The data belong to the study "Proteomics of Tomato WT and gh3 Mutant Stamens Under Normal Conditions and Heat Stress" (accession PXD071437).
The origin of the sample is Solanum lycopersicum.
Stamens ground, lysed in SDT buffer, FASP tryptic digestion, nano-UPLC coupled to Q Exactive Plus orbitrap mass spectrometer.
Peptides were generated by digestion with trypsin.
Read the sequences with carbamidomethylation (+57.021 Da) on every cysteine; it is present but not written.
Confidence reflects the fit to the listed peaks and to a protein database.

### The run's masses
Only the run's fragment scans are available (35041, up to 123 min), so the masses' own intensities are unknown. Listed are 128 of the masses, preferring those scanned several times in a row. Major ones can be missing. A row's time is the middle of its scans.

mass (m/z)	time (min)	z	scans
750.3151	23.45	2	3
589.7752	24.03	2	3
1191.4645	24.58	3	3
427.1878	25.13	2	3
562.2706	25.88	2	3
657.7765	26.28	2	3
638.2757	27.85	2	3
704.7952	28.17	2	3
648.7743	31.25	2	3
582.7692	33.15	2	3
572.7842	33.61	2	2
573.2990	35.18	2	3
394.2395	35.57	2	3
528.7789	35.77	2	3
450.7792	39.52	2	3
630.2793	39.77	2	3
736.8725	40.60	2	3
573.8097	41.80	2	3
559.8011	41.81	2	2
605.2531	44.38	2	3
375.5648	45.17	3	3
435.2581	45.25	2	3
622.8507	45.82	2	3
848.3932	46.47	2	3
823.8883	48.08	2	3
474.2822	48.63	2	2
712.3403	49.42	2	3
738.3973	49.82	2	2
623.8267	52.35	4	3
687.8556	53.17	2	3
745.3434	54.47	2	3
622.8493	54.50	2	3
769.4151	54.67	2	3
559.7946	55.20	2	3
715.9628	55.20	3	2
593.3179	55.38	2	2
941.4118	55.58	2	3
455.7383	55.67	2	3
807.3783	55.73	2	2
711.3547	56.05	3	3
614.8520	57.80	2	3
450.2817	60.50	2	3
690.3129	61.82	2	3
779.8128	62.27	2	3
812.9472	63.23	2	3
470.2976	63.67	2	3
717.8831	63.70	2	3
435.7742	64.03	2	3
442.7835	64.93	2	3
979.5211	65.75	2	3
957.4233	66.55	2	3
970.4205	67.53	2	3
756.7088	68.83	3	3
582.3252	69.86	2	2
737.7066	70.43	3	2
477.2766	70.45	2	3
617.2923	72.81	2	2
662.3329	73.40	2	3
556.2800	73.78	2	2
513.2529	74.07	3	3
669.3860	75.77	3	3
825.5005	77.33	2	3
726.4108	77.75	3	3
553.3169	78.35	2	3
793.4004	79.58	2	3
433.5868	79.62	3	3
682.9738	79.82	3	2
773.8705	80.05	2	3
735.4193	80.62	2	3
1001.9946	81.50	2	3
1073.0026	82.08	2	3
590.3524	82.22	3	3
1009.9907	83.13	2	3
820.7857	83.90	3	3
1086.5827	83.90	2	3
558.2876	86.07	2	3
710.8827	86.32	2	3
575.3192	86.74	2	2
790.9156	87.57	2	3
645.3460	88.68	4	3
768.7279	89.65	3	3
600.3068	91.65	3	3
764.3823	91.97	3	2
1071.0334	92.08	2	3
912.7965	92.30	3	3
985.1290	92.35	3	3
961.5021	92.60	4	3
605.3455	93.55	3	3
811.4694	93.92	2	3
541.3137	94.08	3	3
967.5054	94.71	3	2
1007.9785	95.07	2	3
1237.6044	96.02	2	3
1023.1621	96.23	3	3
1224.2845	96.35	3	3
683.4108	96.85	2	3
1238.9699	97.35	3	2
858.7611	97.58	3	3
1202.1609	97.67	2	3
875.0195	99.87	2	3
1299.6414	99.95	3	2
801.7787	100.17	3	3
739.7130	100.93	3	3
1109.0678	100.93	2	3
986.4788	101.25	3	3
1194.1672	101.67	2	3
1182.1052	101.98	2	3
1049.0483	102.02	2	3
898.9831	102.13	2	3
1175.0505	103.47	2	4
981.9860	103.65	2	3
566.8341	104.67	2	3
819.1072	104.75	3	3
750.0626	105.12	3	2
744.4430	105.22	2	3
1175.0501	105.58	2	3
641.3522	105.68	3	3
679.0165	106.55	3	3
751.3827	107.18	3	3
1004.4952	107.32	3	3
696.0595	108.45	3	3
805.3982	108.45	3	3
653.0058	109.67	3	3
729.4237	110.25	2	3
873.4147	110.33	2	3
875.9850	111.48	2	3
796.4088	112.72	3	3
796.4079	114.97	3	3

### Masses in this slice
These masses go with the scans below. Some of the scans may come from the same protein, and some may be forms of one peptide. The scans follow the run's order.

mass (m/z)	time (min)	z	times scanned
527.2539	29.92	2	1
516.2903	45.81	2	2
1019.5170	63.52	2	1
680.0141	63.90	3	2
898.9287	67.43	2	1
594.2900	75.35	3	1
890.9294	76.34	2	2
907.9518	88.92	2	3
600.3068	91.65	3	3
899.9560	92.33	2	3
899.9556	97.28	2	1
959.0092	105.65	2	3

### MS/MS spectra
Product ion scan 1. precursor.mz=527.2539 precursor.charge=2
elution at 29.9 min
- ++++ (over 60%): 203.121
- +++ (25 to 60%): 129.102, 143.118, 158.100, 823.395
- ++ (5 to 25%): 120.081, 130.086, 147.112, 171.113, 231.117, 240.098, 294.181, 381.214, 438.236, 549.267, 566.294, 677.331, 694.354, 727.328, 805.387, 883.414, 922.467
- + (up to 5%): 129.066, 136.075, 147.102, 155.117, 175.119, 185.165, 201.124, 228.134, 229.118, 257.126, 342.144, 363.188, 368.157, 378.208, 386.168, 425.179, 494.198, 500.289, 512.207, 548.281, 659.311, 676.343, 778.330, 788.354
Peak assignments: y1 +K = 147.112, y2 +F = 294.181, y3 +S = 381.214, y4 +G = 438.236, y5 +Q = 566.294, y6 +Q = 694.354, y7 +E = 823.395, y8 +V = 922.467, b2 +MV = 231.117, y1-H2O = 129.102, y1-NH3 = 130.086, y5-H2O = 548.281, y5-NH3 = 549.267, y6-H2O = 676.343, y6-NH3 = 677.331, y7-H2O = 805.387, a2 = 203.121, internal-VE-CO = 201.124, internal-VE = 229.118, internal-QQ = 257.126, internal-EQQ-H2O = 368.157, internal-EQQ = 386.168, Imm-F = 120.081
Possible peptides:
1. MVEQQGSFK 99%
Protein: Threonine dehydratase 2 biosynthetic, chloroplastic (TD2, P25306)

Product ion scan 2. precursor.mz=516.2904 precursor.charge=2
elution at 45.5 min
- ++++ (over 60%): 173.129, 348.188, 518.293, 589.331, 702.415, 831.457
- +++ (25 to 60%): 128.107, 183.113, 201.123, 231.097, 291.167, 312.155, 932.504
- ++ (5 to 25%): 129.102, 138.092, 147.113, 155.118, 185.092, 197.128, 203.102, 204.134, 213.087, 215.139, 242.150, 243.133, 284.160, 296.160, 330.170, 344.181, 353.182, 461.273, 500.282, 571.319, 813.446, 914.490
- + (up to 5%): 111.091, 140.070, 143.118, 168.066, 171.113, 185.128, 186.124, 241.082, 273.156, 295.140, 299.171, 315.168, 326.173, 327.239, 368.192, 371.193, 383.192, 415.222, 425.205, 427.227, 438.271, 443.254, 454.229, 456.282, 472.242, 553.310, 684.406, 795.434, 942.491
Peak assignments: y1 +K = 147.113, y2 +G = 204.134, y3 +S = 291.167, y4 +G = 348.188, y5 +L = 461.273, y6 +G = 518.293, y7 +A = 589.331, y8 +L = 702.415, y9 +E = 831.457, y10 +T = 932.504, b2 +VT = 201.123, b3 +E = 330.170, b4 +L = 443.254, y1-H2O = 129.102, y2-H2O = 186.124, y3-H2O = 273.156, y6-H2O = 500.282, y9-H2O = 813.446, y10-H2O = 914.490, b2-H2O = 183.113, b3-H2O = 312.155, a2 = 173.129, internal-GL-CO = 143.118, internal-GL = 171.113, internal-LA = 185.128, internal-TE-CO = 203.102, internal-TE-H2O = 213.087, internal-EL-CO = 215.139, internal-TE = 231.097, internal-LAG = 242.150, internal-EL = 243.133, internal-AGLG = 299.171, internal-GLGS = 315.168, internal-TEL-H2O = 326.173, internal-TEL = 344.181, internal-ELAG = 371.193, internal-TELA = 415.222
Possible peptides:
1. VTELAGLGSGK 99%
Protein: Threonine dehydratase 2 biosynthetic, chloroplastic (TD2, P25306)

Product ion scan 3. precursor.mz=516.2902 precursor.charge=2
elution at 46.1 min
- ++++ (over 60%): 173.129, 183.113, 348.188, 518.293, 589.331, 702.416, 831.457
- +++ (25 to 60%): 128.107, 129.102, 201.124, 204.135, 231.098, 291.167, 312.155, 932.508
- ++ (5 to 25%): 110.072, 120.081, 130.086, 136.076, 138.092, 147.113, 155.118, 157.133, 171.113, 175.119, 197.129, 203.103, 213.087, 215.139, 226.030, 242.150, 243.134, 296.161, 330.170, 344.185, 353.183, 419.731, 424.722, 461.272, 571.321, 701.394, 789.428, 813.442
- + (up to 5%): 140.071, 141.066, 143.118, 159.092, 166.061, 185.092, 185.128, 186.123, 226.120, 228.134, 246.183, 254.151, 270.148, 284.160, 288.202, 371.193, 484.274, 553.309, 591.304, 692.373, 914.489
The same precursor as scan 2. The peaks in common include that scan's y3, y4, y5, y6, y7, y8, y9 and y10.
Peak assignments: y1 +K = 147.113, y2 +G = 204.135, y3 +S = 291.167, y4 +G = 348.188, y5 +L = 461.272, y6 +G = 518.293, y7 +A = 589.331, y8 +L = 702.416, y9 +E = 831.457, y10 +T = 932.508, b2 +VT = 201.124, b3 +E = 330.170, y1-H2O = 129.102, y1-NH3 = 130.086, y2-H2O = 186.123, y7-H2O = 571.321, y9-H2O = 813.442, y10-H2O = 914.489, b2-H2O = 183.113, b3-H2O = 312.155, a2 = 173.129, internal-GL-CO = 143.118, internal-LA-CO = 157.133, internal-GL = 171.113, internal-LA = 185.128, internal-TE-CO = 203.103, internal-TE-H2O = 213.087, internal-EL-CO = 215.139, internal-GLG = 228.134, internal-TE = 231.098, internal-LAG = 242.150, internal-EL = 243.134, internal-TEL = 344.185, internal-ELAG = 371.193
Possible peptides:
1. VTELAGLGSGK 99%
Protein: Threonine dehydratase 2 biosynthetic, chloroplastic (TD2, P25306)

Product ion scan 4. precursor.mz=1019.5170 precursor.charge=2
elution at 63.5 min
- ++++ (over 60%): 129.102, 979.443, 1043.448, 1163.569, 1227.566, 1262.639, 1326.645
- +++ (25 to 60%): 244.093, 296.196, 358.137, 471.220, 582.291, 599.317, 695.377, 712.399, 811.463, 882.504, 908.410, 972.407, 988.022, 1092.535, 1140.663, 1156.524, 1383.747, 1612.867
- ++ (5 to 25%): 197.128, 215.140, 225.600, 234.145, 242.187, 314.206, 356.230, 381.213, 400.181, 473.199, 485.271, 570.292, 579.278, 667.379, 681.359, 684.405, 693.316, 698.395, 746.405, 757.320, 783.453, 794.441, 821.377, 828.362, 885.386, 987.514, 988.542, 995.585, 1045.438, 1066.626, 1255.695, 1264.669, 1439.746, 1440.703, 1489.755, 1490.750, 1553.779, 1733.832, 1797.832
Peak assignments: y2 +SK = 234.145, y3 +F = 381.213, y6 +NM[+15.9949]D = 757.320, y7 +A = 828.362, y8 +G = 885.386, y9 +S = 972.407, y10 +A = 1043.448, y11 +I = 1156.524, y12 +A = 1227.566, y13 +V = 1326.645, y15 +NI = 1553.779, b2 +IK = 242.187, b3 +N = 356.230, b4 +E = 485.271, b5 +N = 599.317, b6 +I = 712.399, b7 +V = 811.463, b8 +A = 882.504, b9 +I = 995.585, b10 +A = 1066.626, b14 2+ = 698.395, y1-H2O = 129.102, y5-CH4SO = 579.278, y6-CH4SO = 693.316, y8-CH4SO = 821.377, y9-CH4SO = 908.410, y10-CH4SO = 979.443, y11-CH4SO = 1092.535, y12-CH4SO = 1163.569, y13-CH4SO = 1262.639, b5-NH3 = 582.291, b6-NH3 = 695.377, b7-NH3 = 794.441, a6 = 684.405, p-CH4SO 2+ = 987.514, internal-NE = 244.093, internal-NEN = 358.137, internal-NENI = 471.220
Possible peptides:
1. IKNENIVAIASGANM[+15.9949]DFSK 99%
Protein: Threonine dehydratase 2 biosynthetic, chloroplastic (TD2, P25306)
Another precursor seems to contribute: ITVITQGADPVVVAEDGKVK, 2+, precursor 1020.07. Ions: b2 = 215.140, b3 = 314.206, y7 = 746.405, y11 = 1140.663, y12 = 1255.695, y14 = 1383.747

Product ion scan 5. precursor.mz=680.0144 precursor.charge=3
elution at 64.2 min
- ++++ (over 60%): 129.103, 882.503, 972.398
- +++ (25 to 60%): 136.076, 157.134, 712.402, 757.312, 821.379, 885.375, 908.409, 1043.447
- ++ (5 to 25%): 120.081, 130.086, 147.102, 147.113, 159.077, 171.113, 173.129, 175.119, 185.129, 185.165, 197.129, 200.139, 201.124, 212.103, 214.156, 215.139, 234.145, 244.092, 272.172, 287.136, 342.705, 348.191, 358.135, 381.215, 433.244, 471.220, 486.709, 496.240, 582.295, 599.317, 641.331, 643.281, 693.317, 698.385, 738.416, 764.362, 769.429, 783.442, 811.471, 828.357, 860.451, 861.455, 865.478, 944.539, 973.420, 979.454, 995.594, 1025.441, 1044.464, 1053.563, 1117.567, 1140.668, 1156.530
Same neutral mass as scan 4, at another charge. The peaks in common include that scan's y2, y3, y6, y7, y8, y9, y10 and y11.
Peak assignments: y1 +K = 147.113, y2 +S = 234.145, y3 +F = 381.215, y4 +D = 496.240, y5 +M[+15.9949] = 643.281, y6 +N = 757.312, y7 +A = 828.357, y8 +G = 885.375, y9 +S = 972.398, y9 2+ = 486.709, y10 +A = 1043.447, y11 +I = 1156.530, b5 = 599.317, b6 +I = 712.402, b7 +V = 811.471, b8 +A = 882.503, b9 +I = 995.594, b14 2+ = 698.385, y1-H2O = 129.103, y1-NH3 = 130.086, y6-CH4SO = 693.317, y7-CH4SO = 764.362, y8-CH4SO = 821.379, y9-CH4SO = 908.409, y10-CH4SO = 979.454, y10-H2O = 1025.441, b5-NH3 = 582.295, b6-NH3 2+ = 348.191, b8-NH3 = 865.478, b8-NH3 2+ = 433.244, internal-AI-CO = 157.134, internal-AS = 159.077, internal-VA = 171.113, internal-AI = 185.129, internal-NE = 244.092, internal-ASGA = 287.136, internal-NEN = 358.135, internal-NENI = 471.220, Imm-F = 120.081
Possible peptides:
1. IKNENIVAIASGANM[+15.9949]DFSK 99%
Protein: Threonine dehydratase 2 biosynthetic, chloroplastic (TD2, P25306)

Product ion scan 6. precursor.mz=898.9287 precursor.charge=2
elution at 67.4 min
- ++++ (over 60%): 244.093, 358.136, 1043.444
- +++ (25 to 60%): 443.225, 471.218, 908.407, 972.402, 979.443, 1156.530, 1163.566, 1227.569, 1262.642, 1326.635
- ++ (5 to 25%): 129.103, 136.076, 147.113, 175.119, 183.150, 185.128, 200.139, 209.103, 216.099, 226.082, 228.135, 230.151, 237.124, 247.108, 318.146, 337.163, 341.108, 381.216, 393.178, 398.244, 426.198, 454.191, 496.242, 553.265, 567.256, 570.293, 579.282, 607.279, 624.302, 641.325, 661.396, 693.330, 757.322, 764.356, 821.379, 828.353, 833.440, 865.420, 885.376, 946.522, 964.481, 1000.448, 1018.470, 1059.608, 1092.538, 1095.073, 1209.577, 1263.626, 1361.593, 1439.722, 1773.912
Relative to scan 4, the neutral mass is about 241.18 Da lighter. Recurring here: scan 4's y6, y7, y8, y9, y10, y11, y12 and y13. Moved by the same mass: that scan's b4 to 244.093 (b2 here), b5 to 358.136 (b3 here), b6 to 471.218 (b4 here), b7 to 570.293 (b5 here), b8 to 641.325 (b6 here).
Peak assignments: y1 +K = 147.113, y3 +FS = 381.216, y4 +D = 496.242, y6 +NM[+15.9949] = 757.322, y7 +A = 828.353, y8 +G = 885.376, y9 +S = 972.402, y10 +A = 1043.444, y11 +I = 1156.530, y12 +A = 1227.569, y13 +V = 1326.635, y14 +I = 1439.722, b2 +NE = 244.093, b3 +N = 358.136, b4 +I = 471.218, b5 +V = 570.293, b6 +A = 641.325, y1-H2O = 129.103, y5-CH4SO = 579.282, y7-CH4SO = 764.356, y8-CH4SO = 821.379, y9-CH4SO = 908.407, y10-CH4SO = 979.443, y11-CH4SO = 1092.538, y12-CH4SO = 1163.566, y13-CH4SO = 1262.642, b2-H2O = 226.082, b3-NH3 = 341.108, b4-NH3 = 454.191, b5-NH3 = 553.265, b6-NH3 = 624.302, a2 = 216.099, a4 = 443.225, internal-AI = 185.128, internal-NI-CO = 200.139, internal-NI = 228.135
Possible peptides:
1. NENIVAIASGANM[+15.9949]DFSK 99%
Protein: Threonine dehydratase 2 biosynthetic, chloroplastic (TD2, P25306)

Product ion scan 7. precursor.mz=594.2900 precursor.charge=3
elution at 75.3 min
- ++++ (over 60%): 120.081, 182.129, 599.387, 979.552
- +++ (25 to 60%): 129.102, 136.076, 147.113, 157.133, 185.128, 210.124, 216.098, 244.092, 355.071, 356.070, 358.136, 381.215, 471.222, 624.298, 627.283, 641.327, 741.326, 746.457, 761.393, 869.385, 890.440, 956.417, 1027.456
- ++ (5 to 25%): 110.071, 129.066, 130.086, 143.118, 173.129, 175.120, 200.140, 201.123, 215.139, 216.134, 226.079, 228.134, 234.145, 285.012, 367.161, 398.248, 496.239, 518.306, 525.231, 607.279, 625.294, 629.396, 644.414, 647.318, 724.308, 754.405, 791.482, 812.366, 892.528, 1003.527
Relative to scan 6, this peptide measures about 15.99 Da lighter. The peaks in common include scan 6's b2, b3, b4, b6, y1, y3 and y4. Moved by the same mass: scan 6's y6 to 741.326, y7 to 812.366, y8 to 869.385, y9 to 956.417, y10 to 1027.456.
Peak assignments: y1 +K = 147.113, y2 +S = 234.145, y3 +F = 381.215, y4 +D = 496.239, y5 +M = 627.283, y6 +N = 741.326, y7 +A = 812.366, y8 +G = 869.385, y9 +S = 956.417, y10 +A = 1027.456, b2 +NE = 244.092, b3 +N = 358.136, b4 +I = 471.222, b6 +VA = 641.327, b7 +I = 754.405, y1-H2O = 129.102, y1-NH3 = 130.086, y2-H2O = 216.134, y13-NH3 2+ = 647.318, b2-H2O = 226.079, b6-NH3 = 624.298, a2 = 216.098, internal-GA = 129.066, internal-AI-CO = 157.133, internal-AI = 185.128, internal-NI-CO = 200.140, internal-NI = 228.134, Imm-F = 120.081
Possible peptides:
1. NENIVAIASGANMDFSK 99%
Protein: Threonine dehydratase 2 biosynthetic, chloroplastic (TD2, P25306)

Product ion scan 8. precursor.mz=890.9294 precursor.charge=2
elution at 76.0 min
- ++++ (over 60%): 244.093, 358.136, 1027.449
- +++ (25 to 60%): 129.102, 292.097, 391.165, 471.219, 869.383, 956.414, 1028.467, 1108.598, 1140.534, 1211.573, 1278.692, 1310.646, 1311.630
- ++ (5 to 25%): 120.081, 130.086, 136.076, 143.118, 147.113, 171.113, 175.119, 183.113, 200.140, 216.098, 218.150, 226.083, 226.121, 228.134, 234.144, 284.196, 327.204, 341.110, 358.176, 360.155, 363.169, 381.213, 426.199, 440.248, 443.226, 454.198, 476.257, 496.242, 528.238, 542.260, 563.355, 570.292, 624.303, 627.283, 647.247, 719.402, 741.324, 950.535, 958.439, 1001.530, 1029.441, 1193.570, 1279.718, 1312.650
Same neutral mass as scan 7, at another charge. Shared peaks include that scan's y2, y3, y4, y5, y6, y8, y9 and y10.
Peak assignments: y1 +K = 147.113, y2 +S = 234.144, y3 +F = 381.213, y4 +D = 496.242, y5 +M = 627.283, y6 +N = 741.324, y8 +GA = 869.383, y9 +S = 956.414, y10 +A = 1027.449, y11 +I = 1140.534, y12 +A = 1211.573, y13 +V = 1310.646, b2 +NE = 244.093, b3 +N = 358.136, b4 +I = 471.219, b5 +V = 570.292, y1-H2O = 129.102, y1-NH3 = 130.086, y12-H2O = 1193.570, b2-H2O = 226.083, b3-NH3 = 341.110, b4-NH3 = 454.198, b6-NH3 = 624.303, a2 = 216.098, a4 = 443.226, internal-VA-CO = 143.118, internal-VA = 171.113, internal-NI-CO = 200.140, internal-NI = 228.134, internal-IVA = 284.196, internal-NIV = 327.204, Imm-F = 120.081
Possible peptides:
1. NENIVAIASGANMDFSK 99%
Protein: Threonine dehydratase 2 biosynthetic, chloroplastic (TD2, P25306)

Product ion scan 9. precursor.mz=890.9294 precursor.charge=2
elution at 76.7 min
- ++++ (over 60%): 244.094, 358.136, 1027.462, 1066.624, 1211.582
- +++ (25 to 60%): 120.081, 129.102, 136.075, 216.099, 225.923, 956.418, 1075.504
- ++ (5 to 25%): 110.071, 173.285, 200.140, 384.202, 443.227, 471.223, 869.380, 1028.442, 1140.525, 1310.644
The same precursor as scan 8. Recurring here: that scan's b3, b4, y8, y9, y10, y11, y12 and y13.
Peak assignments: y8 = 869.380, y9 +S = 956.418, y10 +A = 1027.462, y11 +I = 1140.525, y12 +A = 1211.582, y13 +V = 1310.644, b2 +NE = 244.094, b3 +N = 358.136, b4 +I = 471.223, y1-H2O = 129.102, a2 = 216.099, a4 = 443.227, Imm-F = 120.081
Possible peptides:
1. NENIVAIASGANMDFSK 99%
Protein: Threonine dehydratase 2 biosynthetic, chloroplastic (TD2, P25306)

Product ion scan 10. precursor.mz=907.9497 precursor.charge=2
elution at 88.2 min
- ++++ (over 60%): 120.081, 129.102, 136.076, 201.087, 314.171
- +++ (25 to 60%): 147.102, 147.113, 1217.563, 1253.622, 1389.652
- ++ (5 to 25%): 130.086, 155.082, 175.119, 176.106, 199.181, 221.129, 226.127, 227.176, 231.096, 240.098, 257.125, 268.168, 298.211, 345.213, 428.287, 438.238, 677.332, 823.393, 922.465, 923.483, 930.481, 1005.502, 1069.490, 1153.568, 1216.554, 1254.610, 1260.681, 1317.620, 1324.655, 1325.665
Relative to scan 1, the neutral mass is about 761.39 Da heavier. Shared peaks include scan 1's y1, y4, y7 and y8.
Peak assignments: y1 +K = 147.113, y4 +GSF = 438.238, y7 +EQQ = 823.393, y8 +V = 922.465, y9 +M[+15.9949] = 1069.490, y10 +F = 1216.554, y11 +T = 1317.620, b2 +EA = 201.087, b3 +L = 314.171, y1-H2O = 129.102, y1-NH3 = 130.086, y6-NH3 = 677.332, y9-CH4SO = 1005.502, y11-CH4SO = 1253.622, y12-CH4SO = 1324.655, internal-LL-CO = 199.181, internal-LL = 227.176, internal-QQ = 257.125, internal-ALL = 298.211, Imm-F = 120.081, y10 isotope = 1217.563, y12-CH4SO isotope = 1325.665
Possible peptides:
1. EALLATFM[+15.9949]VEQQGSFK 99%
Protein: Threonine dehydratase 2 biosynthetic, chloroplastic (TD2, P25306)

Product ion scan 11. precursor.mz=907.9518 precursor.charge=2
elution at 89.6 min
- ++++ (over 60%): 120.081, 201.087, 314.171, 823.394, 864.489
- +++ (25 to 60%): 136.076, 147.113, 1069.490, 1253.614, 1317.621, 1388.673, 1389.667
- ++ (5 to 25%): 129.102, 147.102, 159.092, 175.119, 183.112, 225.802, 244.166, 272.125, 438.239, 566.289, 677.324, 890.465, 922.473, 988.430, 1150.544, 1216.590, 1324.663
Same precursor as scan 10. Recurring here: scan 10's b2, b3, y1, y4, y7, y8, y9 and y11.
Peak assignments: y1 +K = 147.113, y4 +GSF = 438.239, y5 +Q = 566.289, y7 +EQ = 823.394, y8 +V = 922.473, y9 +M[+15.9949] = 1069.490, y10 +F = 1216.590, y11 +T = 1317.621, y12 +A = 1388.673, b2 +EA = 201.087, b3 +L = 314.171, y1-H2O = 129.102, y6-NH3 = 677.324, y11-CH4SO = 1253.614, Imm-F = 120.081, y12 isotope = 1389.667
Possible peptides:
1. EALLATFM[+15.9949]VEQQGSFK 99%
Protein: Threonine dehydratase 2 biosynthetic, chloroplastic (TD2, P25306)

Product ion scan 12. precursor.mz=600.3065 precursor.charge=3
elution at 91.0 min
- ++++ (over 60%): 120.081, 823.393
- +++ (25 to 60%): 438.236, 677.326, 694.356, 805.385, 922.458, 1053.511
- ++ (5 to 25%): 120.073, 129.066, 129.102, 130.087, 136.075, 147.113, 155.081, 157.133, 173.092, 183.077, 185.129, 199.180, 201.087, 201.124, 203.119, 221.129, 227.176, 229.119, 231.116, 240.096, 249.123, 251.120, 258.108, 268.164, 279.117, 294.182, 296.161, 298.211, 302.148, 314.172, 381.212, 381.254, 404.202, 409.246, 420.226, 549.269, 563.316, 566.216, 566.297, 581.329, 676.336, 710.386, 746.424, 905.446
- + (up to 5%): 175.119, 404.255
Against scan 10, the neutral mass is about 15.99 Da lighter. Recurring here: scan 10's b2, b3, y1, y4, y7 and y8. Shifted by that mass: that scan's y9 to 1053.511.
Peak assignments: y1 +K = 147.113, y2 +F = 294.182, y3 +S = 381.212, y4 +G = 438.236, y5 +Q = 566.297, y6 +Q = 694.356, y7 +E = 823.393, y8 +V = 922.458, y9 +M = 1053.511, b2 +EA = 201.087, b3 +L = 314.172, y1-H2O = 129.102, y1-NH3 = 130.087, y4-H2O = 420.226, y5-NH3 = 549.269, y6-H2O = 676.336, y6-NH3 = 677.326, y7-H2O = 805.385, y8-NH3 = 905.446, b2-H2O = 183.077, b3-H2O = 296.161, b4-H2O = 409.246, b6-H2O = 581.329, a2 = 173.092, internal-AL-CO = 157.133, internal-AL = 185.129, internal-LL-CO = 199.180, internal-VE-CO = 201.124, internal-TF-CO = 221.129, internal-LL = 227.176, internal-VE = 229.119, internal-MV = 231.116, internal-EQ-H2O = 240.096, internal-TF = 249.123, internal-FM-CO = 251.120, internal-EQ = 258.108, internal-FM = 279.117, internal-ALL = 298.211, Imm-F = 120.081
Possible peptides:
1. EALLATFMVEQQGSFK 99%
Protein: Threonine dehydratase 2 biosynthetic, chloroplastic (TD2, P25306)

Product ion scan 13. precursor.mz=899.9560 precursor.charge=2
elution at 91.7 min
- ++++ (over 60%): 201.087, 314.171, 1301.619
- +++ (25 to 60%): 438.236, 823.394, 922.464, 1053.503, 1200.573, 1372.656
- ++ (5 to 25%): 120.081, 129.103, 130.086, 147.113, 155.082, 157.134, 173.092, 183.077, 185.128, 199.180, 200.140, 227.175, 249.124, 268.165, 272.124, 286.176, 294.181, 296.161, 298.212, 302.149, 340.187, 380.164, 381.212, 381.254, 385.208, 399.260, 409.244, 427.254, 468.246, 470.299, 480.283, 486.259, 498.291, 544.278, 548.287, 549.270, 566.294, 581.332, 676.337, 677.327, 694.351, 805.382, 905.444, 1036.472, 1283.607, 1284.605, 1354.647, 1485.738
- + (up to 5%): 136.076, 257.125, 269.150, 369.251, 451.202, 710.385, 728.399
The same neutral mass as scan 12, at another charge. The peaks in common include scan 12's y2, y3, y4, y5, y6, y7, y8 and y9.
Peak assignments: y1 +K = 147.113, y2 +F = 294.181, y3 +S = 381.212, y4 +G = 438.236, y5 +Q = 566.294, y6 +Q = 694.351, y7 +E = 823.394, y8 +V = 922.464, y9 +M = 1053.503, y10 +F = 1200.573, y11 +T = 1301.619, y12 +A = 1372.656, y13 +L = 1485.738, b2 +EA = 201.087, b3 +L = 314.171, b4 +L = 427.254, b5 +A = 498.291, y1-H2O = 129.103, y1-NH3 = 130.086, y5-H2O = 548.287, y5-NH3 = 549.270, y6-H2O = 676.337, y6-NH3 = 677.327, y7-H2O = 805.382, y8-NH3 = 905.444, y9-NH3 = 1036.472, y11-H2O = 1283.607, y12-H2O = 1354.647, b2-H2O = 183.077, b3-H2O = 296.161, b4-H2O = 409.244, b5-H2O = 480.283, b6-H2O = 581.332, b7-H2O = 728.399, a2 = 173.092, a3 = 286.176, a4 = 399.260, a5 = 470.299, internal-AL-CO = 157.134, internal-AL = 185.128, internal-LL-CO = 199.180, internal-LL = 227.175, internal-TF = 249.124, internal-QQ = 257.125, internal-ALL = 298.212, internal-ALLA = 369.251, internal-TFM = 380.164, internal-ATFM = 451.202, Imm-F = 120.081, y11-H2O isotope = 1284.605
Possible peptides:
1. EALLATFMVEQQGSFK 99%
Protein: Threonine dehydratase 2 biosynthetic, chloroplastic (TD2, P25306)

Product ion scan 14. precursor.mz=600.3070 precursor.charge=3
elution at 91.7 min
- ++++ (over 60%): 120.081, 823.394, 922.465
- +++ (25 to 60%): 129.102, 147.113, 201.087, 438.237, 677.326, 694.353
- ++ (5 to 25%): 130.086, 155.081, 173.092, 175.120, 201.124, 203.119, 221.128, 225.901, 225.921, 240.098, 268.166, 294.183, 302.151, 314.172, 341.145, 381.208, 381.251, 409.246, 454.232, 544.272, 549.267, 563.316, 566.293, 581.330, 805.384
Same precursor as scan 12. Shared peaks include scan 12's b3, y1, y2, y4, y5, y6, y7 and y8.
Peak assignments: y1 +K = 147.113, y2 +F = 294.183, y4 +GS = 438.237, y5 +Q = 566.293, y6 +Q = 694.353, y7 +E = 823.394, y8 +V = 922.465, b2 +EA = 201.087, b3 +L = 314.172, y1-H2O = 129.102, y1-NH3 = 130.086, y5-NH3 = 549.267, y6-NH3 = 677.326, y7-H2O = 805.384, b4-H2O = 409.246, b6-H2O = 581.330, a2 = 173.092, Imm-F = 120.081
Possible peptides:
1. EALLATFMVEQQGSFK 99%
Protein: Threonine dehydratase 2 biosynthetic, chloroplastic (TD2, P25306)

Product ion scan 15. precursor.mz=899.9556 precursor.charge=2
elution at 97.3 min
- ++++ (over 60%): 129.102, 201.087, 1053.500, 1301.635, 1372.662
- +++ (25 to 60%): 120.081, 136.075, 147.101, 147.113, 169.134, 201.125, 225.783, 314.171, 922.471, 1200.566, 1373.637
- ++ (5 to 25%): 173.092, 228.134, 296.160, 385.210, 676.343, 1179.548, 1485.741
The same precursor as scan 13, but 6 min later. Shared peaks include scan 13's b3, y1, y8, y9, y10, y11, y12 and y13.
Peak assignments: y1 +K = 147.113, y8 = 922.471, y9 +M = 1053.500, y10 +F = 1200.566, y11 +T = 1301.635, y12 +A = 1372.662, y13 +L = 1485.741, b2 +EA = 201.087, b3 +L = 314.171, y1-H2O = 129.102, y6-H2O = 676.343, b3-H2O = 296.160, a2 = 173.092, Imm-F = 120.081
Possible peptides:
1. EALLATFMVEQQGSFK 99%
Protein: Threonine dehydratase 2 biosynthetic, chloroplastic (TD2, P25306)

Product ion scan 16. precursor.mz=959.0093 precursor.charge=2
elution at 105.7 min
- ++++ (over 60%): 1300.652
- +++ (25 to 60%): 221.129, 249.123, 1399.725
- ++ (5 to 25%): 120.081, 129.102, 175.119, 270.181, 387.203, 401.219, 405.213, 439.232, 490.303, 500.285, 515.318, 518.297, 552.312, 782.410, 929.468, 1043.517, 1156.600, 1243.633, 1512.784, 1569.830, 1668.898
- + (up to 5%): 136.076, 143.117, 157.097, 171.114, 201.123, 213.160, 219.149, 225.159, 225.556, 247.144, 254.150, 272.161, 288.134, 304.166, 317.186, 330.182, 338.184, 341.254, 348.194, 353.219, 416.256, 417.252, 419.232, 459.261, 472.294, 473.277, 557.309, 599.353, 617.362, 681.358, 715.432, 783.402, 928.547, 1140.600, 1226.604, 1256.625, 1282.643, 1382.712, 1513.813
Peak assignments: y1 +R = 175.119, y2 +Y = 338.184, y3 +T = 439.232, y4 +L = 552.312, y5 +E = 681.358, y6 +T = 782.410, y7 +F = 929.468, y8 +N = 1043.517, y9 +L = 1156.600, y10 +S = 1243.633, y11 +G = 1300.652, y12 +V = 1399.725, y14 +GL = 1569.830, y15 +V = 1668.898, b2 +TF = 249.123, b3 +V = 348.194, b4 +G = 405.213, b5 +L = 518.297, b6 +V = 617.362, y10-NH3 = 1226.604, y11-H2O = 1282.643, y12-NH3 = 1382.712, b3-H2O = 330.182, b4-H2O = 387.203, b5-H2O = 500.285, b6-H2O = 599.353, a2 = 221.129, a5 = 490.303, internal-VG-CO = 129.102, internal-GL-CO = 143.117, internal-VG = 157.097, internal-GL = 171.114, internal-SL = 201.123, internal-LV = 213.160, internal-FV-CO = 219.149, internal-FV = 247.144, internal-VGL = 270.181, internal-FVG = 304.166, internal-FVGL = 417.252, Imm-F = 120.081, Imm-Y = 136.076
Possible peptides:
1. TFVGLVGSLNFTELTYR 99%
Protein: Threonine dehydratase 2 biosynthetic, chloroplastic (TD2, P25306)

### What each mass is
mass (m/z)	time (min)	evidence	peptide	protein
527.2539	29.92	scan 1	MVEQQGSFK	TD2
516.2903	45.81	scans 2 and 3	VTELAGLGSGK	TD2
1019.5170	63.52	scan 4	IKNENIVAIASGANM[+15.9949]DFSK	TD2
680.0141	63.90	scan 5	IKNENIVAIASGANM[+15.9949]DFSK	TD2
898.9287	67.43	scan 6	NENIVAIASGANM[+15.9949]DFSK	TD2
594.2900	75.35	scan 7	NENIVAIASGANMDFSK	TD2
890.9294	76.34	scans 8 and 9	NENIVAIASGANMDFSK	TD2
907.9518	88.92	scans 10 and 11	EALLATFM[+15.9949]VEQQGSFK	TD2
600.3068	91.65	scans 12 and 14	EALLATFMVEQQGSFK	TD2
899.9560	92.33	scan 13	EALLATFMVEQQGSFK	TD2
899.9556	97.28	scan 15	EALLATFMVEQQGSFK	TD2
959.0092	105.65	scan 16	TFVGLVGSLNFTELTYR	TD2

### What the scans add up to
- Scans 1, 2, 3, 4, 5, 6, 7, 8, 9, 10, 11, 12, 13, 14, 15 and 16: 6 peptides of Threonine dehydratase 2 biosynthetic, chloroplastic (TD2, P25306). These scans cover residues 386-404 and 408-451 of its 595 residues.